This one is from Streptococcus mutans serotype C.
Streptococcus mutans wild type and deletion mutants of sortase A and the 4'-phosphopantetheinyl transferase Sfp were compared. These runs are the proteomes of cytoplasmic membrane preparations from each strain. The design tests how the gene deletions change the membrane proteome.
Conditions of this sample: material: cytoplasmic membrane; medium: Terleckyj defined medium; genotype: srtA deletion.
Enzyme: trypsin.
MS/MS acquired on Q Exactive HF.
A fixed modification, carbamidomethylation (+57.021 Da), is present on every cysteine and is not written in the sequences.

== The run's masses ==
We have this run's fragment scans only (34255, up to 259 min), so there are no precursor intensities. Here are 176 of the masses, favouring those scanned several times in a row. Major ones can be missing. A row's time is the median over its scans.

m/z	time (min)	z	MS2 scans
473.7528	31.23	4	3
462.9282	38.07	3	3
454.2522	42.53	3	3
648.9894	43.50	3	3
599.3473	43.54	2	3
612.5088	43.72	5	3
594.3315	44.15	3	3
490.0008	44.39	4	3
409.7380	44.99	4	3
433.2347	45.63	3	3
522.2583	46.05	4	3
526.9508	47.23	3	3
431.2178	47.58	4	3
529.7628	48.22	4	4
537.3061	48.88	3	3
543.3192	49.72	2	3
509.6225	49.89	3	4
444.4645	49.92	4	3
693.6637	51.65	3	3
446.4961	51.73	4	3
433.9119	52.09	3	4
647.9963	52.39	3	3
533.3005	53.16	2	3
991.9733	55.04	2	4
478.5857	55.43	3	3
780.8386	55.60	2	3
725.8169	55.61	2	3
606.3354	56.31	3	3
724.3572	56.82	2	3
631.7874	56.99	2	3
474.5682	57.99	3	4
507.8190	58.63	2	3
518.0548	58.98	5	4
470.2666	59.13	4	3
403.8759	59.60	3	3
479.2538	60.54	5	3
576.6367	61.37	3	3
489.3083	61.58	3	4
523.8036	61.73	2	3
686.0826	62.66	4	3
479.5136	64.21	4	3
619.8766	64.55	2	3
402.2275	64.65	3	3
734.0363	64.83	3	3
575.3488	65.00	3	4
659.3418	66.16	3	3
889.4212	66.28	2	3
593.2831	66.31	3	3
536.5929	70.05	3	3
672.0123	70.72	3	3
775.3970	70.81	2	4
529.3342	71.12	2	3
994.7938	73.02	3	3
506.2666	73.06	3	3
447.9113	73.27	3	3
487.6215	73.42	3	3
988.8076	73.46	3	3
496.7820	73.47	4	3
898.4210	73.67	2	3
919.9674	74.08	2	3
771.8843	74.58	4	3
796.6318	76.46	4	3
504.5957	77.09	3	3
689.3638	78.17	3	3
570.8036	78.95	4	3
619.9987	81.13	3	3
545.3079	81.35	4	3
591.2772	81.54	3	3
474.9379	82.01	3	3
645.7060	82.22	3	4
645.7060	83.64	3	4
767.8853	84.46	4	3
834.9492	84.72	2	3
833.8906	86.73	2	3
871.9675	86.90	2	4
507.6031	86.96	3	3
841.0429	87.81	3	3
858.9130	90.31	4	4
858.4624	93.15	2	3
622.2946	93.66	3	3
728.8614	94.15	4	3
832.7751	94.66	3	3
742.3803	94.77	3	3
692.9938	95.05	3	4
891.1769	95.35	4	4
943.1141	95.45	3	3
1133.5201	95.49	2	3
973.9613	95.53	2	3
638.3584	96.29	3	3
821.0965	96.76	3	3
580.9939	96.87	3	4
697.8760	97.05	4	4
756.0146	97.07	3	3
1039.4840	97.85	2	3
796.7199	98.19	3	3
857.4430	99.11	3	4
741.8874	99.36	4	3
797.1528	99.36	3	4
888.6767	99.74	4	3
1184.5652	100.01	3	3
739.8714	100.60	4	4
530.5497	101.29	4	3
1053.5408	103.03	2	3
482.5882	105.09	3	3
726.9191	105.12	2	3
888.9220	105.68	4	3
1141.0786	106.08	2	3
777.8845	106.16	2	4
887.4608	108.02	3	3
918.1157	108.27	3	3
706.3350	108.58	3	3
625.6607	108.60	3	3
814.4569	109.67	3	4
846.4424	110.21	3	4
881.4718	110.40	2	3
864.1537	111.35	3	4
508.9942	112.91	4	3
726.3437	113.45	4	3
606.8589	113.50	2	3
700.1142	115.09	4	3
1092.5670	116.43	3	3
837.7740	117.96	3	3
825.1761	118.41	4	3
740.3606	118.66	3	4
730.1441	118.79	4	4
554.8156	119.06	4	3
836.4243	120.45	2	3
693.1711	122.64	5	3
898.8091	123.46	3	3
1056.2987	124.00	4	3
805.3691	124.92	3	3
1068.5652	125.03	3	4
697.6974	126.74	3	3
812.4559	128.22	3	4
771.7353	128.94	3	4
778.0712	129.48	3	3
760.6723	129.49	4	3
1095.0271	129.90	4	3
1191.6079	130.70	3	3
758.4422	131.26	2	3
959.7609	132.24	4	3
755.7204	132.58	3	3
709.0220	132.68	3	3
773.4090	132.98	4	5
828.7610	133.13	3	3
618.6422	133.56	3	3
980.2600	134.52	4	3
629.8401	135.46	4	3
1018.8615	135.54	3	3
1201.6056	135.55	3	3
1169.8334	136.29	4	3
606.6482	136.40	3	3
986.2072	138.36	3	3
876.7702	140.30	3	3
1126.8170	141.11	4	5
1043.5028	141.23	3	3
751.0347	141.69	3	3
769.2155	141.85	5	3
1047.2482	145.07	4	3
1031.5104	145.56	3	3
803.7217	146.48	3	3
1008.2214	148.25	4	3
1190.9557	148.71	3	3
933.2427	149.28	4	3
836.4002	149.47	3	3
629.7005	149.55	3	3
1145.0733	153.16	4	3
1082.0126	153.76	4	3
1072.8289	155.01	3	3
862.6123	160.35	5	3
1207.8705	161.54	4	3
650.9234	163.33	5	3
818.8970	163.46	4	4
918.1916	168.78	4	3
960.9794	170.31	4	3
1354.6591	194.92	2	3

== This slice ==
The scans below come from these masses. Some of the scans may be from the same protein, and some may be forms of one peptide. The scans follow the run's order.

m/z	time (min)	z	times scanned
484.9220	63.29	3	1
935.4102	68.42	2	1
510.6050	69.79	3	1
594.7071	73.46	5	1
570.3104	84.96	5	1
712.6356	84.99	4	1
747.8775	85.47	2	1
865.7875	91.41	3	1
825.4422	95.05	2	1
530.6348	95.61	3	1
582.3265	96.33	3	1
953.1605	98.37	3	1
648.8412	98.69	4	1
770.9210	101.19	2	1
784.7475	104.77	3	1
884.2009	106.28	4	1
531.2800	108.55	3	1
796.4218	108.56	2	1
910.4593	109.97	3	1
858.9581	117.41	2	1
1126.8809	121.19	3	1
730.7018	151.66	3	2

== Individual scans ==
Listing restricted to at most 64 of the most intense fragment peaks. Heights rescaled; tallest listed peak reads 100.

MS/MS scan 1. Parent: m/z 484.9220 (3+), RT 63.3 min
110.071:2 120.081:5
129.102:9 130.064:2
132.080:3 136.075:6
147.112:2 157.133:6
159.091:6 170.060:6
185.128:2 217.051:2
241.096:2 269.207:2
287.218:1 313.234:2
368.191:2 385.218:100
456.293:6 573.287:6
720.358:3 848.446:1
Putative peptide: WAIAYKFPAEEK
Confidence: 0.90
Protein: DNA ligase (ligA, Q8DT49)
Assignments:
110.071:2[n/a] 120.081:5[imm. F]
129.102:9[y1-H2O] 130.064:2[n/a]
132.080:3[n/a] 136.075:6[imm. Y]
147.112:2[y1] 157.133:6[n/a]
159.091:6[imm. W] 170.060:6[n/a]
185.128:2[n/a] 217.051:2[n/a]
241.096:2[n/a] 269.207:2[n/a]
287.218:1[n/a] 313.234:2[n/a]
368.191:2[n/a] 385.218:100[n/a]
456.293:6[n/a] 573.287:6[y5]
720.358:3[y6] 848.446:1[y7]

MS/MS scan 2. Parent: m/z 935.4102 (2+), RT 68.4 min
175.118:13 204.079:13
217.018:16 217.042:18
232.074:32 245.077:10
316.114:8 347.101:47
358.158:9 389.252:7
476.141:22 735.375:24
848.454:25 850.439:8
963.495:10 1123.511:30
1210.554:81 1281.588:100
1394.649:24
Putative peptide: CADELASCDLSMQTIR
Confidence: 0.99
Protein: GTP pyrophosphokinase family protein (IGS65_003565, A0AAX1K446)
Assignments:
175.118:13[y1] 204.079:13[a2]
217.018:16[n/a] 217.042:18[n/a]
232.074:32[b2] 245.077:10[internal DE]
316.114:8[internal ADE] 347.101:47[b3]
358.158:9[internal DEL] 389.252:7[y3]
476.141:22[b4] 735.375:24[y6]
848.454:25[y7] 850.439:8[n/a]
963.495:10[y8] 1123.511:30[y9]
1210.554:81[y10] 1281.588:100[y11]
1394.649:24[n/a]

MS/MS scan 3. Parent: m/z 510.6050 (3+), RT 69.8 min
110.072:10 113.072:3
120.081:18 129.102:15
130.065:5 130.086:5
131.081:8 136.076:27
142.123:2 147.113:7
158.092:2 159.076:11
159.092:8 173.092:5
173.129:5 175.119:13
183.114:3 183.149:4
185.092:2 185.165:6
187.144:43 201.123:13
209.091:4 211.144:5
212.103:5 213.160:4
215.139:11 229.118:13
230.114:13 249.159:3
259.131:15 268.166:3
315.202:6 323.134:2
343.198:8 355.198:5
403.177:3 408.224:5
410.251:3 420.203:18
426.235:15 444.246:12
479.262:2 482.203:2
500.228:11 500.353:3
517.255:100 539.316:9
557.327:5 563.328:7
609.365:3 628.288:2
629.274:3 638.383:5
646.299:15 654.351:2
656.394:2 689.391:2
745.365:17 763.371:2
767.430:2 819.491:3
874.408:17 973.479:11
Putative peptide: TISAAIVEVEPGGMR
Confidence: 0.99
Protein: Cupin type-1 domain-containing protein (SMU_139, Q8DWC5)
Assignments:
110.072:10[n/a] 113.072:3[n/a]
120.081:18[n/a] 129.102:15[n/a]
130.065:5[n/a] 130.086:5[n/a]
131.081:8[internal SA-CO] 136.076:27[n/a]
142.123:2[n/a] 147.113:7[n/a]
158.092:2[y1-NH3] 159.076:11[internal SA]
159.092:8[n/a] 173.092:5[n/a]
173.129:5[internal IS-CO] 175.119:13[y1]
183.114:3[internal IS-H2O] 183.149:4[n/a]
185.092:2[n/a] 185.165:6[internal IV-CO]
187.144:43[a2] 201.123:13[internal IS]
209.091:4[n/a] 211.144:5[n/a]
212.103:5[internal PGG] 213.160:4[internal IV]
215.139:11[b2] 229.118:13[internal VE]
230.114:13[internal SAA] 249.159:3[n/a]
259.131:15[y5++] 268.166:3[n/a]
315.202:6[n/a] 323.134:2[n/a]
343.198:8[internal ISAA] 355.198:5[b4-H2O]
403.177:3[y4-NH3] 408.224:5[n/a]
410.251:3[n/a] 420.203:18[y4]
426.235:15[b5-H2O] 444.246:12[b5]
479.262:2[n/a] 482.203:2[n/a]
500.228:11[y5-NH3] 500.353:3[n/a]
517.255:100[y5] 539.316:9[b6-H2O]
557.327:5[b6] 563.328:7[n/a]
609.365:3[n/a] 628.288:2[y6-H2O]
629.274:3[y6-NH3] 638.383:5[b7-H2O]
646.299:15[y6] 654.351:2[n/a]
656.394:2[b7] 689.391:2[n/a]
745.365:17[y7] 763.371:2[n/a]
767.430:2[b8-H2O] 819.491:3[n/a]
874.408:17[y8] 973.479:11[y9]

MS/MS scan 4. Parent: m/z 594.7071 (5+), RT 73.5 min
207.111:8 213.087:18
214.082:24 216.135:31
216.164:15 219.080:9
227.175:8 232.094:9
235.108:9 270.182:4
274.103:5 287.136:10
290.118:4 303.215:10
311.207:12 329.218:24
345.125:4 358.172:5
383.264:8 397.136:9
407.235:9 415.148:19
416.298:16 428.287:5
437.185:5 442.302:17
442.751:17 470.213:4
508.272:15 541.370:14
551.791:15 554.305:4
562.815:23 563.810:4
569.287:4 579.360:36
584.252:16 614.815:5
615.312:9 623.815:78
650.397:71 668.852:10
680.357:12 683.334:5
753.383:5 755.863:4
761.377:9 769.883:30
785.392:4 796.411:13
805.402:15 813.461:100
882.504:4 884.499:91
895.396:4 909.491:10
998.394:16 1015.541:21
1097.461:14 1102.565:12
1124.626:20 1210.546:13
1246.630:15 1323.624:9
Putative peptide: SKILVFGHQNPDSDAIGSSMAYAYLKR isolated at M+1
Confidence: 0.90
Protein: Probable manganese-dependent inorganic pyrophosphatase (ppaC, O68579)
Assignments:
207.111:8[internal AY-CO] 213.087:18[internal PD]
214.082:24[internal GSS-H2O] 216.135:31[b2]
216.164:15[n/a] 219.080:9[internal SM]
227.175:8[internal IL] 232.094:9[internal GSS]
235.108:9[internal AY] 270.182:4[n/a]
274.103:5[internal SDA] 287.136:10[n/a]
290.118:4[internal SMA] 303.215:10[y2]
311.207:12[b3-H2O] 329.218:24[b3]
345.125:4[n/a] 358.172:5[n/a]
383.264:8[n/a] 397.136:9[n/a]
407.235:9[y6++] 415.148:19[internal PDSD]
416.298:16[y3] 428.287:5[n/a]
437.185:5[internal GHQN] 442.302:17[b4]
442.751:17[y7++] 470.213:4[internal FGHQ]
508.272:15[y8++] 541.370:14[b5]
551.791:15[y9++] 554.305:4[b10-NH3++]
562.815:23[b10++] 563.810:4[n/a]
569.287:4[n/a] 579.360:36[y4]
584.252:16[n/a] 614.815:5[y11-H2O++]
615.312:9[y11-H2O++ iso1] 623.815:78[y11++]
650.397:71[y5] 668.852:10[b12++]
680.357:12[y12++] 683.334:5[n/a]
753.383:5[n/a] 755.863:4[n/a]
761.377:9[n/a] 769.883:30[b14++]
785.392:4[n/a] 796.411:13[n/a]
805.402:15[b15++] 813.461:100[y6]
882.504:4[n/a] 884.499:91[y7]
895.396:4[n/a] 909.491:10[n/a]
998.394:16[n/a] 1015.541:21[y8]
1097.461:14[n/a] 1102.565:12[y9]
1124.626:20[b10] 1210.546:13[n/a]
1246.630:15[y11] 1323.624:9[n/a]

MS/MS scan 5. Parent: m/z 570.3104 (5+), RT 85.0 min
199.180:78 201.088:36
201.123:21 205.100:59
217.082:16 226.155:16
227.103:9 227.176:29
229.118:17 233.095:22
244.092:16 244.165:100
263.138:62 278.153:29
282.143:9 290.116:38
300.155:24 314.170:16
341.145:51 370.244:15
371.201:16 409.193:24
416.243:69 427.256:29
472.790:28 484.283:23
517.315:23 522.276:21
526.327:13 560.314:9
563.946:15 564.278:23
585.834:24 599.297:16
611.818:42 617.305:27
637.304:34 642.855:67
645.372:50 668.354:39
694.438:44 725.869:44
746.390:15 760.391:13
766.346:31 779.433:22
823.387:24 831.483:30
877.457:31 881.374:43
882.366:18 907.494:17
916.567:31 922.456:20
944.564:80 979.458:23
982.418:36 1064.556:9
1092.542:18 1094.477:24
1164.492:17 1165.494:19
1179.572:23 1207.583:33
Putative peptide: VRDIPLHLPENIDLTVRGECYLPK
Confidence: 0.90
Protein: DNA ligase (ligA, Q8DT49)
Assignments:
199.180:78[n/a] 201.088:36[n/a]
201.123:21[n/a] 205.100:59[n/a]
217.082:16[n/a] 226.155:16[y2-H2O]
227.103:9[n/a] 227.176:29[n/a]
229.118:17[n/a] 233.095:22[n/a]
244.092:16[n/a] 244.165:100[y2]
263.138:62[n/a] 278.153:29[n/a]
282.143:9[n/a] 290.116:38[n/a]
300.155:24[n/a] 314.170:16[n/a]
341.145:51[internal PEN] 370.244:15[n/a]
371.201:16[b3] 409.193:24[n/a]
416.243:69[b7++] 427.256:29[n/a]
472.790:28[b8++] 484.283:23[b4]
517.315:23[n/a] 522.276:21[n/a]
526.327:13[n/a] 560.314:9[n/a]
563.946:15[n/a] 564.278:23[n/a]
585.834:24[b10++] 599.297:16[n/a]
611.818:42[y10++] 617.305:27[n/a]
637.304:34[n/a] 642.855:67[b11++]
645.372:50[n/a] 668.354:39[y11++]
694.438:44[n/a] 725.869:44[y12++]
746.390:15[n/a] 760.391:13[n/a]
766.346:31[n/a] 779.433:22[n/a]
823.387:24[n/a] 831.483:30[b7]
877.457:31[n/a] 881.374:43[n/a]
882.366:18[n/a] 907.494:17[n/a]
916.567:31[a8] 922.456:20[n/a]
944.564:80[b8] 979.458:23[n/a]
982.418:36[n/a] 1064.556:9[n/a]
1092.542:18[n/a] 1094.477:24[n/a]
1164.492:17[n/a] 1165.494:19[n/a]
1179.572:23[n/a] 1207.583:33[n/a]
Probable co-eluting peptide: LIEAVAETDEDLMMK [z=3] - b2 227.176, y2 278.153, y3 409.193, b4 427.256, y4 522.276, y5 637.304, y6 766.346, y7 881.374, y8 982.418

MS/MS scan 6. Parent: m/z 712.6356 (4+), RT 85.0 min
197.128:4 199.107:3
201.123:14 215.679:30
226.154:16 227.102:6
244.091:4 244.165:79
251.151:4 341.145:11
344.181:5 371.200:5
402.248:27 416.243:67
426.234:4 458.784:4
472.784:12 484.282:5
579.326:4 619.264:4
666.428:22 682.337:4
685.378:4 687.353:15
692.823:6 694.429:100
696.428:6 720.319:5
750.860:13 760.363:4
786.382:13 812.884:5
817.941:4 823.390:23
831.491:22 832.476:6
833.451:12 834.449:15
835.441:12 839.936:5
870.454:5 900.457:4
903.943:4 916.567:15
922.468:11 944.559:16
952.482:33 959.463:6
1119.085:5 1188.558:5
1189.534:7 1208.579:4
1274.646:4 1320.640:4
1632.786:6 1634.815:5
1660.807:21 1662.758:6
Same neutral mass as scan 5, at another charge and at about the same time. Recurring here: that scan's b3, b4, b7, b7++, b8, b8++ and y2.
Putative peptide: VRDIPLHLPENIDLTVRGECYLPK
Confidence: 0.90
Protein: DNA ligase (ligA, Q8DT49)
Assignments:
197.128:4[n/a] 199.107:3[internal PE-CO]
201.123:14[internal TV] 215.679:30[n/a]
226.154:16[y2-H2O] 227.102:6[internal PE]
244.091:4[internal EN] 244.165:79[y2]
251.151:4[internal LH] 341.145:11[internal PEN]
344.181:5[n/a] 371.200:5[b3]
402.248:27[n/a] 416.243:67[b7++]
426.234:4[n/a] 458.784:4[n/a]
472.784:12[b8++] 484.282:5[b4]
579.326:4[n/a] 619.264:4[n/a]
666.428:22[a6] 682.337:4[internal PENIDL]
685.378:4[n/a] 687.353:15[n/a]
692.823:6[n/a] 694.429:100[b6]
696.428:6[n/a] 720.319:5[n/a]
750.860:13[n/a] 760.363:4[n/a]
786.382:13[n/a] 812.884:5[n/a]
817.941:4[n/a] 823.390:23[n/a]
831.491:22[b7] 832.476:6[n/a]
833.451:12[n/a] 834.449:15[n/a]
835.441:12[n/a] 839.936:5[n/a]
870.454:5[n/a] 900.457:4[n/a]
903.943:4[y15++] 916.567:15[a8]
922.468:11[n/a] 944.559:16[b8]
952.482:33[y16++] 959.463:6[n/a]
1119.085:5[n/a] 1188.558:5[n/a]
1189.534:7[n/a] 1208.579:4[n/a]
1274.646:4[n/a] 1320.640:4[n/a]
1632.786:6[n/a] 1634.815:5[n/a]
1660.807:21[y14-NH3] 1662.758:6[n/a]

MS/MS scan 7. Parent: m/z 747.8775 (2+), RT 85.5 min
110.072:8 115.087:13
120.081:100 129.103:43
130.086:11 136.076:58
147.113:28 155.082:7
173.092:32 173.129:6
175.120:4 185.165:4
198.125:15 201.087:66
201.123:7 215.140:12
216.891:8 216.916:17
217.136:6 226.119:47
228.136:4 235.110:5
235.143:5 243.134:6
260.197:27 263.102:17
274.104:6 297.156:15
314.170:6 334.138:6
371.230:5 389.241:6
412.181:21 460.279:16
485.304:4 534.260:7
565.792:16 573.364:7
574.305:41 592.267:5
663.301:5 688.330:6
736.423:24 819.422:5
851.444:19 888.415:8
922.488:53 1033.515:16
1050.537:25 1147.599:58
Putative peptide: AEFPQADYLAELK
Confidence: 0.99
Protein: DNA ligase (ligA, Q8DT49)
Assignments:
110.072:8[n/a] 115.087:13[n/a]
120.081:100[imm. F] 129.103:43[y1-H2O]
130.086:11[y1-NH3] 136.076:58[imm. Y]
147.113:28[y1] 155.082:7[n/a]
173.092:32[a2] 173.129:6[n/a]
175.120:4[n/a] 185.165:4[n/a]
198.125:15[internal PQ-CO] 201.087:66[b2]
201.123:7[n/a] 215.140:12[internal EL-CO]
216.891:8[n/a] 216.916:17[n/a]
217.136:6[n/a] 226.119:47[internal PQ]
228.136:4[n/a] 235.110:5[n/a]
235.143:5[n/a] 243.134:6[internal EL]
260.197:27[y2] 263.102:17[n/a]
274.104:6[n/a] 297.156:15[internal PQA]
314.170:6[internal LAE] 334.138:6[n/a]
371.230:5[y3-H2O] 389.241:6[y3]
412.181:21[internal PQAD] 460.279:16[y4]
485.304:4[n/a] 534.260:7[n/a]
565.792:16[y10-NH3++] 573.364:7[y5]
574.305:41[y10++] 592.267:5[n/a]
663.301:5[n/a] 688.330:6[internal PQADYL]
736.423:24[y6] 819.422:5[n/a]
851.444:19[y7] 888.415:8[n/a]
922.488:53[y8] 1033.515:16[y9-NH3]
1050.537:25[y9] 1147.599:58[y10]

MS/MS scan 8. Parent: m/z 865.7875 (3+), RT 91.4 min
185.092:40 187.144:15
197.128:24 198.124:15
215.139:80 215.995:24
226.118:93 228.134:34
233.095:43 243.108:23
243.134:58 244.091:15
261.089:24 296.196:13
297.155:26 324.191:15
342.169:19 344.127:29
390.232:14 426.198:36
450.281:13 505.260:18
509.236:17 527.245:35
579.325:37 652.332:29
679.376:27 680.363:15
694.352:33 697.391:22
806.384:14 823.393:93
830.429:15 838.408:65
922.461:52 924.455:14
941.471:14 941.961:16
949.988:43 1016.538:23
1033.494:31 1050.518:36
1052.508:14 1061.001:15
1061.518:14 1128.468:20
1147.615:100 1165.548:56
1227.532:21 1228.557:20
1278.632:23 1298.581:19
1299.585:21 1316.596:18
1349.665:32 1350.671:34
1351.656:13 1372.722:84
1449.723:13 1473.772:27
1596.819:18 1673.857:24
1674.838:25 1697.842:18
Putative peptide: ELVQNLPQAETPQPVIWFDKDK
Confidence: 0.90
Protein: Cupin type-1 domain-containing protein (SMU_139, Q8DWC5)
Assignments:
185.092:40[n/a] 187.144:15[n/a]
197.128:24[n/a] 198.124:15[n/a]
215.139:80[a2] 215.995:24[n/a]
226.118:93[n/a] 228.134:34[n/a]
233.095:43[n/a] 243.108:23[n/a]
243.134:58[b2] 244.091:15[n/a]
261.089:24[n/a] 296.196:13[n/a]
297.155:26[internal PQA] 324.191:15[b3-H2O]
342.169:19[n/a] 344.127:29[n/a]
390.232:14[y3] 426.198:36[internal PQAE]
450.281:13[n/a] 505.260:18[y4]
509.236:17[n/a] 527.245:35[internal PQAET]
579.325:37[n/a] 652.332:29[y5]
679.376:27[b6-H2O] 680.363:15[b6-NH3]
694.352:33[n/a] 697.391:22[b6]
806.384:14[n/a] 823.393:93[n/a]
830.429:15[n/a] 838.408:65[y6]
922.461:52[n/a] 924.455:14[n/a]
941.471:14[y16-NH3++] 941.961:16[n/a]
949.988:43[y16++] 1016.538:23[n/a]
1033.494:31[n/a] 1050.518:36[n/a]
1052.508:14[n/a] 1061.001:15[n/a]
1061.518:14[n/a] 1128.468:20[n/a]
1147.615:100[y9] 1165.548:56[n/a]
1227.532:21[n/a] 1228.557:20[n/a]
1278.632:23[n/a] 1298.581:19[n/a]
1299.585:21[n/a] 1316.596:18[n/a]
1349.665:32[n/a] 1350.671:34[n/a]
1351.656:13[n/a] 1372.722:84[y11]
1449.723:13[n/a] 1473.772:27[y12]
1596.819:18[n/a] 1673.857:24[y14]
1674.838:25[n/a] 1697.842:18[n/a]
Probable co-eluting peptide: EMTLNDGHTFVALDQVEDEFKR [z=3] - b2 261.089, y3 450.281, y4 579.325, y5 694.352, y6 823.393, y7 922.461, y8 1050.518, y9 1165.548, y10 1278.632, b12 1316.596, y11 1349.665

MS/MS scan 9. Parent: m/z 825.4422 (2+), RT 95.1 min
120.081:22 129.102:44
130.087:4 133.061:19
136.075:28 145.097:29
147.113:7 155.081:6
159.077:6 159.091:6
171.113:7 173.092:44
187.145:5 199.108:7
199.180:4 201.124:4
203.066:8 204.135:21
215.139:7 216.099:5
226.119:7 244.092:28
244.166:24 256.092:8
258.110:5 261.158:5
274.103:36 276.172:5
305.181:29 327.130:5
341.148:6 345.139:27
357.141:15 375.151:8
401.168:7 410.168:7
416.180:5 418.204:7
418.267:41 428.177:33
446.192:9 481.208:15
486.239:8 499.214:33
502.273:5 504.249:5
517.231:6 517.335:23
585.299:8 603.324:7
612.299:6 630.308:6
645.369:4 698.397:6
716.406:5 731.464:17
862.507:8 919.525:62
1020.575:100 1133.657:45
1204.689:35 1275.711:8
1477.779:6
Putative peptide: TASDAALTGMTIVLTGK
Confidence: 0.99
Protein: DNA ligase (ligA, Q8DT49)
Assignments:
120.081:22[n/a] 129.102:44[y1-H2O]
130.087:4[y1-NH3] 133.061:19[n/a]
136.075:28[n/a] 145.097:29[a2]
147.113:7[y1] 155.081:6[b2-H2O]
159.077:6[internal AS] 159.091:6[n/a]
171.113:7[n/a] 173.092:44[b2]
187.145:5[internal LT-CO] 199.108:7[n/a]
199.180:4[n/a] 201.124:4[n/a]
203.066:8[internal SD] 204.135:21[y2]
215.139:7[internal LT] 216.099:5[n/a]
226.119:7[n/a] 244.092:28[n/a]
244.166:24[n/a] 256.092:8[internal ASD-H2O]
258.110:5[internal DAA] 261.158:5[n/a]
274.103:36[internal ASD] 276.172:5[n/a]
305.181:29[y3] 327.130:5[n/a]
341.148:6[n/a] 345.139:27[internal ASDA]
357.141:15[b4-H2O] 375.151:8[b4]
401.168:7[n/a] 410.168:7[n/a]
416.180:5[n/a] 418.204:7[n/a]
418.267:41[y4] 428.177:33[b5-H2O]
446.192:9[b5] 481.208:15[n/a]
486.239:8[n/a] 499.214:33[b6-H2O]
502.273:5[y10-NH3++] 504.249:5[n/a]
517.231:6[b6] 517.335:23[y5]
585.299:8[n/a] 603.324:7[n/a]
612.299:6[b7-H2O] 630.308:6[b7]
645.369:4[n/a] 698.397:6[n/a]
716.406:5[n/a] 731.464:17[y7]
862.507:8[y8] 919.525:62[y9]
1020.575:100[y10] 1133.657:45[y11]
1204.689:35[y12] 1275.711:8[n/a]
1477.779:6[y15]

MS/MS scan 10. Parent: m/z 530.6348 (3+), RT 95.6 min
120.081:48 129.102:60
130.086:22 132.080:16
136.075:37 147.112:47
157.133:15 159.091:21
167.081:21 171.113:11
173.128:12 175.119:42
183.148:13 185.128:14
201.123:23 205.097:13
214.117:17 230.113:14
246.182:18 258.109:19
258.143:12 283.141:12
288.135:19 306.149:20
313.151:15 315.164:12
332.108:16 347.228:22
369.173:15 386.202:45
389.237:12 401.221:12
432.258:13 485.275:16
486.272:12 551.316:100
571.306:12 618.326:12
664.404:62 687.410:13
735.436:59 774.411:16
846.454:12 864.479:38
Putative peptide: VNSLALQEALGFTVK
Confidence: 0.99
Protein: DNA ligase (ligA, Q8DT49)
Assignments:
120.081:48[imm. F] 129.102:60[y1-H2O]
130.086:22[y1-NH3] 132.080:16[n/a]
136.075:37[n/a] 147.112:47[y1]
157.133:15[internal LA-CO] 159.091:21[n/a]
167.081:21[n/a] 171.113:11[internal LG]
173.128:12[internal SL-CO] 175.119:42[n/a]
183.148:13[n/a] 185.128:14[internal LA]
201.123:23[internal SL] 205.097:13[internal GF]
214.117:17[b2] 230.113:14[internal QE-CO]
246.182:18[y2] 258.109:19[internal QE]
258.143:12[n/a] 283.141:12[b3-H2O]
288.135:19[n/a] 306.149:20[n/a]
313.151:15[n/a] 315.164:12[internal NSL]
332.108:16[n/a] 347.228:22[y3]
369.173:15[n/a] 386.202:45[internal NSLA]
389.237:12[n/a] 401.221:12[n/a]
432.258:13[n/a] 485.275:16[b5]
486.272:12[n/a] 551.316:100[y5]
571.306:12[n/a] 618.326:12[n/a]
664.404:62[y6] 687.410:13[n/a]
735.436:59[y7] 774.411:16[n/a]
846.454:12[n/a] 864.479:38[y8]

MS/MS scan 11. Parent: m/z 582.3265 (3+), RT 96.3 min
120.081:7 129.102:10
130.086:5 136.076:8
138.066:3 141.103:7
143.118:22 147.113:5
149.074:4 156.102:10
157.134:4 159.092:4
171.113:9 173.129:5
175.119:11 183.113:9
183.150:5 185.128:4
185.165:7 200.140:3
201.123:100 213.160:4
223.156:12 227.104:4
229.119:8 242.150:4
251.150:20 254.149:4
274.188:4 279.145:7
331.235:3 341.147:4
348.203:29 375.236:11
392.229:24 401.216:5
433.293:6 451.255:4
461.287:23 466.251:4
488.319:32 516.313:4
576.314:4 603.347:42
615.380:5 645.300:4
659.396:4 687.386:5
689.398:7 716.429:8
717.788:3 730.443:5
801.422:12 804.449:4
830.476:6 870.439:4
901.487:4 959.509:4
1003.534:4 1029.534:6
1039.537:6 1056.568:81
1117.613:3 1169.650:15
Putative peptide: DIPLHLPENIDLTVR
Confidence: 0.99
Protein: DNA ligase (ligA, Q8DT49)
Assignments:
120.081:7[n/a] 129.102:10[n/a]
130.086:5[n/a] 136.076:8[n/a]
138.066:3[n/a] 141.103:7[n/a]
143.118:22[n/a] 147.113:5[n/a]
149.074:4[n/a] 156.102:10[n/a]
157.134:4[n/a] 159.092:4[n/a]
171.113:9[n/a] 173.129:5[n/a]
175.119:11[y1] 183.113:9[n/a]
183.150:5[n/a] 185.128:4[n/a]
185.165:7[n/a] 200.140:3[n/a]
201.123:100[a2] 213.160:4[n/a]
223.156:12[internal LH-CO] 227.104:4[internal PE]
229.119:8[b2] 242.150:4[n/a]
251.150:20[internal LH] 254.149:4[n/a]
274.188:4[y2] 279.145:7[n/a]
331.235:3[n/a] 341.147:4[internal PEN]
348.203:29[internal PLH] 375.236:11[y3]
392.229:24[n/a] 401.216:5[n/a]
433.293:6[n/a] 451.255:4[n/a]
461.287:23[internal IPLH] 466.251:4[n/a]
488.319:32[y4] 516.313:4[n/a]
576.314:4[b5] 603.347:42[y5]
615.380:5[n/a] 645.300:4[n/a]
659.396:4[n/a] 687.386:5[internal PLHLPE]
689.398:7[b6] 716.429:8[y6]
717.788:3[n/a] 730.443:5[n/a]
801.422:12[n/a] 804.449:4[n/a]
830.476:6[y7] 870.439:4[n/a]
901.487:4[n/a] 959.509:4[y8]
1003.534:4[n/a] 1029.534:6[b9]
1039.537:6[y9-NH3] 1056.568:81[y9]
1117.613:3[n/a] 1169.650:15[y10]
Probable co-eluting peptide: GIASILATGGPGMVNAALK [z=3] - y1 147.113, b2 171.113, b3 242.150, y3 331.235, y5 516.313, y6 615.380

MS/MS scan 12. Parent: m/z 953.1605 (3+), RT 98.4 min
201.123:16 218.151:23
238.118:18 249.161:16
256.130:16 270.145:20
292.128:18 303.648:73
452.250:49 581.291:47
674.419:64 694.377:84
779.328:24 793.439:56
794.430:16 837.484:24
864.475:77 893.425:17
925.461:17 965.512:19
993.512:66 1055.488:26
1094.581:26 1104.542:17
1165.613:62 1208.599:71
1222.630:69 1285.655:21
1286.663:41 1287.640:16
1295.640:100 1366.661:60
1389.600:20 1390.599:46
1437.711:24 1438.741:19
Putative peptide: KLATFIYQEAGPTAASSQEAVLESFAK
Confidence: 0.99
Protein: DNA ligase (ligA, Q8DT49)
Assignments:
201.123:16[y2-NH3] 218.151:23[y2]
238.118:18[internal GPT-H2O] 249.161:16[n/a]
256.130:16[internal GPT] 270.145:20[internal PTA]
292.128:18[internal YQ] 303.648:73[n/a]
452.250:49[y4] 581.291:47[y5]
674.419:64[b6] 694.377:84[y6]
779.328:24[n/a] 793.439:56[y7]
794.430:16[n/a] 837.484:24[b7]
864.475:77[y8] 893.425:17[n/a]
925.461:17[n/a] 965.512:19[n/a]
993.512:66[y9] 1055.488:26[n/a]
1094.581:26[b9] 1104.542:17[y10-NH3]
1165.613:62[b10] 1208.599:71[y11]
1222.630:69[b11] 1285.655:21[n/a]
1286.663:41[n/a] 1287.640:16[n/a]
1295.640:100[y12] 1366.661:60[y13]
1389.600:20[n/a] 1390.599:46[n/a]
1437.711:24[y14] 1438.741:19[n/a]

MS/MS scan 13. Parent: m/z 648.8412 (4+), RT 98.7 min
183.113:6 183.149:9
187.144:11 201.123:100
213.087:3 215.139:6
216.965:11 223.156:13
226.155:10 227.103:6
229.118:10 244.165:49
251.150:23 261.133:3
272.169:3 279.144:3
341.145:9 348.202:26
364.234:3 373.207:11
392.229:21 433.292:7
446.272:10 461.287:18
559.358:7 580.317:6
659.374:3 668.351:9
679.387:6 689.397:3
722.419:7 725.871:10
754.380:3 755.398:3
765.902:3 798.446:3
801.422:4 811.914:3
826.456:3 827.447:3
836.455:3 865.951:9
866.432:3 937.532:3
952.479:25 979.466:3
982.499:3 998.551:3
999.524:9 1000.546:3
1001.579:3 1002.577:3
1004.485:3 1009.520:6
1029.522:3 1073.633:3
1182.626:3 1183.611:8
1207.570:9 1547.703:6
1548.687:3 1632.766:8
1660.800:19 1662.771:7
Against scan 6, this peptide measures about 255.18 Da lighter. The peaks in common include that scan's y2 and y16++. Shifted by that mass: that scan's b8 to 689.397 (b6 here).
Putative peptide: DIPLHLPENIDLTVRGECYLPK
Confidence: 0.90
Protein: DNA ligase (ligA, Q8DT49)
Assignments:
183.113:6[n/a] 183.149:9[n/a]
187.144:11[n/a] 201.123:100[a2]
213.087:3[n/a] 215.139:6[n/a]
216.965:11[n/a] 223.156:13[n/a]
226.155:10[y2-H2O] 227.103:6[n/a]
229.118:10[b2] 244.165:49[y2]
251.150:23[n/a] 261.133:3[n/a]
272.169:3[n/a] 279.144:3[n/a]
341.145:9[internal PEN] 348.202:26[internal PLH]
364.234:3[internal LHL] 373.207:11[n/a]
392.229:21[n/a] 433.292:7[n/a]
446.272:10[n/a] 461.287:18[internal IPLH]
559.358:7[n/a] 580.317:6[n/a]
659.374:3[n/a] 668.351:9[y11++]
679.387:6[n/a] 689.397:3[b6]
722.419:7[n/a] 725.871:10[y12++]
754.380:3[n/a] 755.398:3[n/a]
765.902:3[n/a] 798.446:3[n/a]
801.422:4[n/a] 811.914:3[n/a]
826.456:3[n/a] 827.447:3[n/a]
836.455:3[n/a] 865.951:9[n/a]
866.432:3[n/a] 937.532:3[n/a]
952.479:25[y16++] 979.466:3[n/a]
982.499:3[n/a] 998.551:3[n/a]
999.524:9[n/a] 1000.546:3[n/a]
1001.579:3[n/a] 1002.577:3[n/a]
1004.485:3[y8-H2O] 1009.520:6[n/a]
1029.522:3[b9] 1073.633:3[n/a]
1182.626:3[y20++] 1183.611:8[n/a]
1207.570:9[n/a] 1547.703:6[n/a]
1548.687:3[n/a] 1632.766:8[n/a]
1660.800:19[n/a] 1662.771:7[n/a]

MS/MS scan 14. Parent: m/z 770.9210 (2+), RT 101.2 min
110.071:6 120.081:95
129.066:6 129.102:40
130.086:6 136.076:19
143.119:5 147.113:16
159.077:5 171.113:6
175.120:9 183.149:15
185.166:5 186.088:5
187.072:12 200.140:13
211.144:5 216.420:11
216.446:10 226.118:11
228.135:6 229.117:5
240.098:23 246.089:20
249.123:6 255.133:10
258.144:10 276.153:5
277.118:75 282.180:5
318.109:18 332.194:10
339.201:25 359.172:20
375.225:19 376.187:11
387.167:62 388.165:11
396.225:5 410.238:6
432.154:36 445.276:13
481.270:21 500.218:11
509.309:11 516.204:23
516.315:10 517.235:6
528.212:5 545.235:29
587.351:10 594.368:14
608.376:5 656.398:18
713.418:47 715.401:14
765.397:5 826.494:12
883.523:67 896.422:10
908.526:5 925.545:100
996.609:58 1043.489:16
Putative peptide: DAMNIIGLGPAIVEK
Confidence: 0.99
Protein: DNA ligase (ligA, Q8DT49)
Assignments:
110.071:6[n/a] 120.081:95[n/a]
129.066:6[n/a] 129.102:40[y1-H2O]
130.086:6[y1-NH3] 136.076:19[n/a]
143.119:5[n/a] 147.113:16[y1]
159.077:5[a2] 171.113:6[n/a]
175.120:9[n/a] 183.149:15[n/a]
185.166:5[n/a] 186.088:5[n/a]
187.072:12[b2] 200.140:13[n/a]
211.144:5[n/a] 216.420:11[n/a]
216.446:10[n/a] 226.118:11[internal GPA]
228.135:6[internal GLG] 229.117:5[n/a]
240.098:23[n/a] 246.089:20[n/a]
249.123:6[n/a] 255.133:10[n/a]
258.144:10[y2-H2O] 276.153:5[y2]
277.118:75[n/a] 282.180:5[internal PAI]
318.109:18[b3] 332.194:10[n/a]
339.201:25[internal LGPA] 359.172:20[internal MNI]
375.225:19[y3] 376.187:11[n/a]
387.167:62[n/a] 388.165:11[n/a]
396.225:5[n/a] 410.238:6[n/a]
432.154:36[b4] 445.276:13[n/a]
481.270:21[n/a] 500.218:11[n/a]
509.309:11[n/a] 516.204:23[n/a]
516.315:10[n/a] 517.235:6[n/a]
528.212:5[b5-NH3] 545.235:29[b5]
587.351:10[n/a] 594.368:14[n/a]
608.376:5[n/a] 656.398:18[y6]
713.418:47[y7] 715.401:14[n/a]
765.397:5[n/a] 826.494:12[y8]
883.523:67[y9] 896.422:10[n/a]
908.526:5[n/a] 925.545:100[n/a]
996.609:58[y10] 1043.489:16[n/a]

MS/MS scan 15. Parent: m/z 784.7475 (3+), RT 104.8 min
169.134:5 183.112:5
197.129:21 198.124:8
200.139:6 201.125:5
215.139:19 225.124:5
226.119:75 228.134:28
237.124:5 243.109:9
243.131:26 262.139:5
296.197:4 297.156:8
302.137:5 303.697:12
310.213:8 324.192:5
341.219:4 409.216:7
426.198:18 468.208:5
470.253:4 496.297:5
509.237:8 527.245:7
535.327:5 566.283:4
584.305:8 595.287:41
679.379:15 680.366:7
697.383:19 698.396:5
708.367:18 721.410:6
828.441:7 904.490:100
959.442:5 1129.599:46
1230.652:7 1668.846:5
Against scan 8, the neutral mass is about 243.12 Da lighter. Recurring here: scan 8's b2 and b6. Moved by the same mass: that scan's y4 to 262.139 (y2 here), y5 to 409.216 (y3 here), y6 to 595.287 (y4 here), y9 to 904.490 (y7 here), y11 to 1129.599 (y9 here).
Putative peptide: ELVQNLPQAETPQPVIWFDK
Confidence: 0.99
Protein: Cupin type-1 domain-containing protein (SMU_139, Q8DWC5)
Assignments:
169.134:5[internal PV-CO] 183.112:5[n/a]
197.129:21[internal PV] 198.124:8[internal PQ-CO]
200.139:6[internal VQ-CO] 201.125:5[n/a]
215.139:19[a2] 225.124:5[b2-H2O]
226.119:75[internal PQ] 228.134:28[internal VQ]
237.124:5[n/a] 243.109:9[internal QN]
243.131:26[b2] 262.139:5[y2]
296.197:4[n/a] 297.156:8[internal PQA]
302.137:5[internal AET] 303.697:12[n/a]
310.213:8[internal PVI] 324.192:5[b3-H2O]
341.219:4[internal LVQ] 409.216:7[y3]
426.198:18[internal PQAE] 468.208:5[n/a]
470.253:4[b4] 496.297:5[n/a]
509.237:8[n/a] 527.245:7[internal PQAET]
535.327:5[internal PQPVI] 566.283:4[b5-H2O]
584.305:8[b5] 595.287:41[y4]
679.379:15[b6-H2O] 680.366:7[b6-NH3]
697.383:19[b6] 698.396:5[n/a]
708.367:18[y5] 721.410:6[n/a]
828.441:7[y14++] 904.490:100[y7]
959.442:5[n/a] 1129.599:46[y9]
1230.652:7[y10] 1668.846:5[n/a]

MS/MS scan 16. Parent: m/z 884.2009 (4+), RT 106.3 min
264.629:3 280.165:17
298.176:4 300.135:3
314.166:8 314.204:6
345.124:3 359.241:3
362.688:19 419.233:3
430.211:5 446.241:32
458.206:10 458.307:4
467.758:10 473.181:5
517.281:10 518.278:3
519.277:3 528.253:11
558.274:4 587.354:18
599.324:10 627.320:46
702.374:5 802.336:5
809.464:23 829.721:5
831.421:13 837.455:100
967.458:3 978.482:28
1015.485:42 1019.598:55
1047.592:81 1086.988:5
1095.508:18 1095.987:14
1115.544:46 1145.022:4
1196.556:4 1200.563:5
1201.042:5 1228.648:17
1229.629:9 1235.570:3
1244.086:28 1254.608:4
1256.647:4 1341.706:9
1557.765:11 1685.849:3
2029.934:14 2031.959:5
Putative peptide: RDQQVPLPIPTVCPSCQSELIHFEDEVALR
Confidence: 0.90
Protein: DNA ligase (ligA, Q8DT49)
Assignments:
264.629:3[b4++] 280.165:17[internal PTV-H2O]
298.176:4[internal PTV] 300.135:3[n/a]
314.166:8[b5++] 314.204:6[n/a]
345.124:3[internal CPS] 359.241:3[y3]
362.688:19[b6++] 419.233:3[b7++]
430.211:5[n/a] 446.241:32[n/a]
458.206:10[internal PTVC] 458.307:4[y4]
467.758:10[b8++] 473.181:5[internal PSCQ]
517.281:10[n/a] 518.278:3[n/a]
519.277:3[n/a] 528.253:11[b4]
558.274:4[y9++] 587.354:18[y5]
599.324:10[a5] 627.320:46[b5]
702.374:5[y6] 802.336:5[n/a]
809.464:23[a7] 829.721:5[y21+++]
831.421:13[y7] 837.455:100[b7]
967.458:3[n/a] 978.482:28[y8]
1015.485:42[y17++] 1019.598:55[a9]
1047.592:81[b9] 1086.988:5[y18-NH3++]
1095.508:18[y18++] 1095.987:14[n/a]
1115.544:46[y9] 1145.022:4[y19++]
1196.556:4[n/a] 1200.563:5[n/a]
1201.042:5[n/a] 1228.648:17[y10]
1229.629:9[n/a] 1235.570:3[y21-NH3++]
1244.086:28[y21++] 1254.608:4[n/a]
1256.647:4[n/a] 1341.706:9[y11]
1557.765:11[y13] 1685.849:3[y14]
2029.934:14[y17] 2031.959:5[n/a]

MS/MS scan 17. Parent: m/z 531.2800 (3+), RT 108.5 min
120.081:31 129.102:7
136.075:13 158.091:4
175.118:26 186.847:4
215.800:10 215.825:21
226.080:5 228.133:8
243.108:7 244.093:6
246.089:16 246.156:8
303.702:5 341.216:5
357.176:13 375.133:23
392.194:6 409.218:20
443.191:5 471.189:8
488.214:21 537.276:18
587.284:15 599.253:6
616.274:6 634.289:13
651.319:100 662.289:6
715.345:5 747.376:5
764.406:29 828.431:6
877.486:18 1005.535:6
Putative peptide: MNELVQLLNQYAR
Confidence: 0.99
Protein: DNA ligase (ligA, Q8DT49)
Assignments:
120.081:31[n/a] 129.102:7[n/a]
136.075:13[imm. Y] 158.091:4[y1-NH3]
175.118:26[y1] 186.847:4[n/a]
215.800:10[n/a] 215.825:21[n/a]
226.080:5[internal NE-H2O] 228.133:8[internal VQ]
243.108:7[internal NQ] 244.093:6[internal NE]
246.089:16[b2] 246.156:8[y2]
303.702:5[n/a] 341.216:5[internal LVQ]
357.176:13[internal NEL] 375.133:23[b3]
392.194:6[y3-NH3] 409.218:20[y3]
443.191:5[n/a] 471.189:8[b4-NH3]
488.214:21[b4] 537.276:18[y4]
587.284:15[b5] 599.253:6[n/a]
616.274:6[n/a] 634.289:13[y5-NH3]
651.319:100[y5] 662.289:6[n/a]
715.345:5[b6] 747.376:5[y6-NH3]
764.406:29[y6] 828.431:6[b7]
877.486:18[y7] 1005.535:6[y8]

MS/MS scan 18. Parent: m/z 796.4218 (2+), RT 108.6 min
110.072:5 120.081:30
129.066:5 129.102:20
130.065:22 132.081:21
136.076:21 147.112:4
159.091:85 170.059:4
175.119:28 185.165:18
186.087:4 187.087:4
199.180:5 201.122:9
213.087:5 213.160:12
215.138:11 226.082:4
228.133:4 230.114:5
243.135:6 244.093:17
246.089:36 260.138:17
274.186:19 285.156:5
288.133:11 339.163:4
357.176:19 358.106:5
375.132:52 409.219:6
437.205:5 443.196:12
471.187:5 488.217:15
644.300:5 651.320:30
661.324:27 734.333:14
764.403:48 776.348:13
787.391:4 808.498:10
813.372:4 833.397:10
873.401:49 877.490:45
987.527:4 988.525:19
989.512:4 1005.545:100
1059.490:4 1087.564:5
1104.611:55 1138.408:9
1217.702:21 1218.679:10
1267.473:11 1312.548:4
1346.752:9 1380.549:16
Same neutral mass as scan 17, at another charge and at about the same time. Shared peaks include that scan's b3, b4, y1, y3, y5, y6, y7 and y8.
Putative peptide: MNELVQLLNQYAR
Confidence: 0.90
Protein: DNA ligase (ligA, Q8DT49)
Assignments:
110.072:5[n/a] 120.081:30[n/a]
129.066:5[n/a] 129.102:20[n/a]
130.065:22[n/a] 132.081:21[n/a]
136.076:21[imm. Y] 147.112:4[n/a]
159.091:85[n/a] 170.059:4[n/a]
175.119:28[y1] 185.165:18[internal LV-CO]
186.087:4[n/a] 187.087:4[n/a]
199.180:5[n/a] 201.122:9[n/a]
213.087:5[n/a] 213.160:12[internal LV]
215.138:11[internal EL-CO] 226.082:4[internal NE-H2O]
228.133:4[internal VQ] 230.114:5[n/a]
243.135:6[internal EL] 244.093:17[internal NE]
246.089:36[b2] 260.138:17[n/a]
274.186:19[n/a] 285.156:5[n/a]
288.133:11[n/a] 339.163:4[internal NEL-H2O]
357.176:19[internal NEL] 358.106:5[b3-NH3]
375.132:52[b3] 409.219:6[y3]
437.205:5[n/a] 443.196:12[n/a]
471.187:5[b4-NH3] 488.217:15[b4]
644.300:5[n/a] 651.320:30[y5]
661.324:27[n/a] 734.333:14[n/a]
764.403:48[y6] 776.348:13[n/a]
787.391:4[n/a] 808.498:10[n/a]
813.372:4[n/a] 833.397:10[n/a]
873.401:49[n/a] 877.490:45[y7]
987.527:4[n/a] 988.525:19[y8-NH3]
989.512:4[n/a] 1005.545:100[y8]
1059.490:4[n/a] 1087.564:5[n/a]
1104.611:55[y9] 1138.408:9[n/a]
1217.702:21[y10] 1218.679:10[n/a]
1267.473:11[n/a] 1312.548:4[n/a]
1346.752:9[y11] 1380.549:16[n/a]

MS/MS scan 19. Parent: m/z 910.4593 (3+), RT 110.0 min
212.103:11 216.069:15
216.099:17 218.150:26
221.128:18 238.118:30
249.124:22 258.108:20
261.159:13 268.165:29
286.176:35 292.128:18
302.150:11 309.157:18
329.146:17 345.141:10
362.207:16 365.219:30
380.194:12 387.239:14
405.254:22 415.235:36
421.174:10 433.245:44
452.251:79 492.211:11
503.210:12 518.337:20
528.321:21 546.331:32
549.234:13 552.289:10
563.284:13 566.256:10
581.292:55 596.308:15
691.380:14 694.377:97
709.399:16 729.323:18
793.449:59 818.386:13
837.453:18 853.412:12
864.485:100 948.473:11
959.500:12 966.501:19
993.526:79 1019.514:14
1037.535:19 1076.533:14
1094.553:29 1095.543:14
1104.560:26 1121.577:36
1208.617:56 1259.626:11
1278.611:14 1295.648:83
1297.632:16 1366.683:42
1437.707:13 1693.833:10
Compared with scan 12, the neutral mass is about 128.10 Da lighter. Recurring here: scan 12's y6, y7, y8, y9, y11, y12, y13 and y14.
Putative peptide: LATFIYQEAGPTAASSQEAVLESFAK
Confidence: 0.99
Protein: DNA ligase (ligA, Q8DT49)
Assignments:
212.103:11[n/a] 216.069:15[n/a]
216.099:17[internal SQ] 218.150:26[y2]
221.128:18[internal TF-CO] 238.118:30[n/a]
249.124:22[internal TF] 258.108:20[internal QE]
261.159:13[internal FI] 268.165:29[b3-H2O]
286.176:35[b3] 292.128:18[internal YQ]
302.150:11[n/a] 309.157:18[n/a]
329.146:17[internal QEA] 345.141:10[internal SQE]
362.207:16[internal TFI] 365.219:30[y3]
380.194:12[n/a] 387.239:14[n/a]
405.254:22[n/a] 415.235:36[b4-H2O]
421.174:10[internal YQE] 433.245:44[b4]
452.251:79[y4] 492.211:11[internal YQEA]
503.210:12[n/a] 518.337:20[a5]
528.321:21[b5-H2O] 546.331:32[b5]
549.234:13[n/a] 552.289:10[y10-H2O++]
563.284:13[y5-H2O] 566.256:10[n/a]
581.292:55[y5] 596.308:15[y11-NH3++]
691.380:14[b6-H2O] 694.377:97[y6]
709.399:16[b6] 729.323:18[n/a]
793.449:59[y7] 818.386:13[n/a]
837.453:18[b7] 853.412:12[n/a]
864.485:100[y8] 948.473:11[b8-H2O]
959.500:12[n/a] 966.501:19[b8]
993.526:79[y9] 1019.514:14[b9-H2O]
1037.535:19[b9] 1076.533:14[b10-H2O]
1094.553:29[b10] 1095.543:14[n/a]
1104.560:26[y10-NH3] 1121.577:36[y10]
1208.617:56[y11] 1259.626:11[n/a]
1278.611:14[y12-NH3] 1295.648:83[y12]
1297.632:16[n/a] 1366.683:42[y13]
1437.707:13[y14] 1693.833:10[n/a]

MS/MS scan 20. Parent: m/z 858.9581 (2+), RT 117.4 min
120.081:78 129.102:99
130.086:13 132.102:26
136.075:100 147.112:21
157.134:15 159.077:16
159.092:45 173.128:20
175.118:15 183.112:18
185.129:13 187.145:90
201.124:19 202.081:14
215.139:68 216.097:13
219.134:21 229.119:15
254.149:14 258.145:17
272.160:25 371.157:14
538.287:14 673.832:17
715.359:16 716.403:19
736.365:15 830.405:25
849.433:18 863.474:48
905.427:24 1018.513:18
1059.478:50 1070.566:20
Putative peptide: TLGIEIKDEAWLESL
Confidence: 0.75
Protein: DNA ligase (ligA, Q8DT49), if the peptide is right
Assignments:
120.081:78[n/a] 129.102:99[n/a]
130.086:13[n/a] 132.102:26[y1]
136.075:100[n/a] 147.112:21[n/a]
157.134:15[n/a] 159.077:16[n/a]
159.092:45[imm. W] 173.128:20[n/a]
175.118:15[n/a] 183.112:18[n/a]
185.129:13[n/a] 187.145:90[a2]
201.124:19[y2-H2O] 202.081:14[n/a]
215.139:68[b2] 216.097:13[n/a]
219.134:21[y2] 229.119:15[n/a]
254.149:14[b3-H2O] 258.145:17[n/a]
272.160:25[b3] 371.157:14[n/a]
538.287:14[n/a] 673.832:17[n/a]
715.359:16[n/a] 716.403:19[n/a]
736.365:15[n/a] 830.405:25[n/a]
849.433:18[n/a] 863.474:48[n/a]
905.427:24[n/a] 1018.513:18[n/a]
1059.478:50[n/a] 1070.566:20[b10]

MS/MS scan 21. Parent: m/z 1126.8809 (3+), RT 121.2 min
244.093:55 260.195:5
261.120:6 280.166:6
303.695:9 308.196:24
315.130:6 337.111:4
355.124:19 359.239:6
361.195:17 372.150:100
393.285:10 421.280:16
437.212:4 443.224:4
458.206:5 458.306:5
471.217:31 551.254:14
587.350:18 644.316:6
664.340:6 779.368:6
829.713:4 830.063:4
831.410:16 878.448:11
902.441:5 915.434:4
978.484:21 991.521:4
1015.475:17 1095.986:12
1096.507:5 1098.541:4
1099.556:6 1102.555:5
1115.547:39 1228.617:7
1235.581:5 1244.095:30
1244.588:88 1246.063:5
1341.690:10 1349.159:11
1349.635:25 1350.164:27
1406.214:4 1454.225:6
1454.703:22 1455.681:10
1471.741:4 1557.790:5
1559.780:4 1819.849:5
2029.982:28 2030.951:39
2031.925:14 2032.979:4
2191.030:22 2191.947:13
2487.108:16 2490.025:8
Relative to scan 16, this peptide measures about 155.15 Da lighter. Recurring here: that scan's y3, y4, y5, y7, y8, y9, y11 and y13.
Putative peptide: DQQVPLPIPTVCPSCQ[Deamidated]SELIHFEDEVALR
Confidence: 0.90
Protein: DNA ligase (ligA, Q8DT49)
Assignments:
244.093:55[b2] 260.195:5[n/a]
261.120:6[n/a] 280.166:6[n/a]
303.695:9[n/a] 308.196:24[internal PLP]
315.130:6[n/a] 337.111:4[n/a]
355.124:19[b3-NH3] 359.239:6[y3]
361.195:17[n/a] 372.150:100[b3]
393.285:10[n/a] 421.280:16[internal PLPI]
437.212:4[n/a] 443.224:4[a4]
458.206:5[internal PTVC] 458.306:5[y4]
471.217:31[b4] 551.254:14[b5-NH3]
587.350:18[y5] 644.316:6[n/a]
664.340:6[b6-NH3] 779.368:6[n/a]
829.713:4[n/a] 830.063:4[n/a]
831.410:16[y7] 878.448:11[n/a]
902.441:5[n/a] 915.434:4[y15-NH3++]
978.484:21[y8] 991.521:4[n/a]
1015.475:17[n/a] 1095.986:12[y18++]
1096.507:5[n/a] 1098.541:4[n/a]
1099.556:6[n/a] 1102.555:5[n/a]
1115.547:39[y9] 1228.617:7[y10]
1235.581:5[y21-H2O++] 1244.095:30[n/a]
1244.588:88[y21++] 1246.063:5[n/a]
1341.690:10[y11] 1349.159:11[n/a]
1349.635:25[y23++] 1350.164:27[n/a]
1406.214:4[n/a] 1454.225:6[n/a]
1454.703:22[y25++] 1455.681:10[n/a]
1471.741:4[n/a] 1557.790:5[y13]
1559.780:4[y27-NH3++] 1819.849:5[n/a]
2029.982:28[n/a] 2030.951:39[y17]
2031.925:14[n/a] 2032.979:4[n/a]
2191.030:22[n/a] 2191.947:13[n/a]
2487.108:16[n/a] 2490.025:8[n/a]

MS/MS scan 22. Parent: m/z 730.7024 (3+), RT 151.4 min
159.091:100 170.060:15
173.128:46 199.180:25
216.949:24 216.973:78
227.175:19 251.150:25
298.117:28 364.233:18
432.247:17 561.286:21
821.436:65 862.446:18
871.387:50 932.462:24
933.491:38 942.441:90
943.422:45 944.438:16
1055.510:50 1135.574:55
Putative peptide: HIISSSMDAIWQFIEDVAK
Confidence: 0.90
Protein: DNA ligase (ligA, Q8DT49)
Assignments:
159.091:100[imm. W] 170.060:15[n/a]
173.128:46[n/a] 199.180:25[internal II-CO]
216.949:24[n/a] 216.973:78[n/a]
227.175:19[internal II] 251.150:25[b2]
298.117:28[n/a] 364.233:18[b3]
432.247:17[y4] 561.286:21[y5]
821.436:65[y7] 862.446:18[n/a]
871.387:50[b8] 932.462:24[y8-NH3]
933.491:38[n/a] 942.441:90[b9]
943.422:45[n/a] 944.438:16[n/a]
1055.510:50[b10] 1135.574:55[y9]

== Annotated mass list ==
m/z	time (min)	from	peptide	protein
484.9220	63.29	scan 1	WAIAYKFPAEEK	ligA
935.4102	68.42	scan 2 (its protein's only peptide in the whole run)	CADELASCDLSMQTIR	GTP pyrophosphokinase family protein (A0AAX1K446) (rests on one peptide)
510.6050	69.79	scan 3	TISAAIVEVEPGGMR	Cupin type-1 domain-containing protein (Q8DWC5)
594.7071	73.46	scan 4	SKILVFGHQNPDSDAIGSSMAYAYLKR isolated at M+1	ppaC
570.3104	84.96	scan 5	VRDIPLHLPENIDLTVRGECYLPK	ligA
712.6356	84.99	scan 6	VRDIPLHLPENIDLTVRGECYLPK	ligA
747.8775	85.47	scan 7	AEFPQADYLAELK	ligA
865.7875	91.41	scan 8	ELVQNLPQAETPQPVIWFDKDK	Cupin type-1 domain-containing protein (Q8DWC5)
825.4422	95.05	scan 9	TASDAALTGMTIVLTGK	ligA
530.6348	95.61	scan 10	VNSLALQEALGFTVK	ligA
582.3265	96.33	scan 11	DIPLHLPENIDLTVR	ligA
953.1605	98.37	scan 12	KLATFIYQEAGPTAASSQEAVLESFAK	ligA
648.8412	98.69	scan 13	DIPLHLPENIDLTVRGECYLPK	ligA
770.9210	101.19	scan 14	DAMNIIGLGPAIVEK	ligA
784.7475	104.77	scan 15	ELVQNLPQAETPQPVIWFDK	Cupin type-1 domain-containing protein (Q8DWC5)
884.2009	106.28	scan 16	RDQQVPLPIPTVCPSCQSELIHFEDEVALR	ligA
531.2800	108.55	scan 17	MNELVQLLNQYAR	ligA
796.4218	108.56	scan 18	MNELVQLLNQYAR	ligA
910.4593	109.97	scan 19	LATFIYQEAGPTAASSQEAVLESFAK	ligA
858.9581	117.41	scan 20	TLGIEIKDEAWLESL (uncertain)	ligA, if the peptide is right
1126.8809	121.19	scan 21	DQQVPLPIPTVCPSCQ[Deamidated]SELIHFEDEVALR	ligA
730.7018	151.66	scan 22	HIISSSMDAIWQFIEDVAK	ligA

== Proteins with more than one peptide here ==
- Scans 1, 5, 6, 7, 9, 10, 11, 12, 13, 14, 16, 17, 18, 19, 21 and 22: 14 peptides of DNA ligase (ligA, Q8DT49). These scans cover residues 5-17, 97-109, 146-169, 210-236, 245-263, 279-293, 297-308, 383-412, 433-447 and 576-592 of its 652 residues. Scan 20 may belong here too.
- Scans 3, 8 and 15: 3 peptides of Cupin type-1 domain-containing protein (SMU_139, Q8DWC5). These scans cover residues 257-271 and 367-388 of its 394 residues.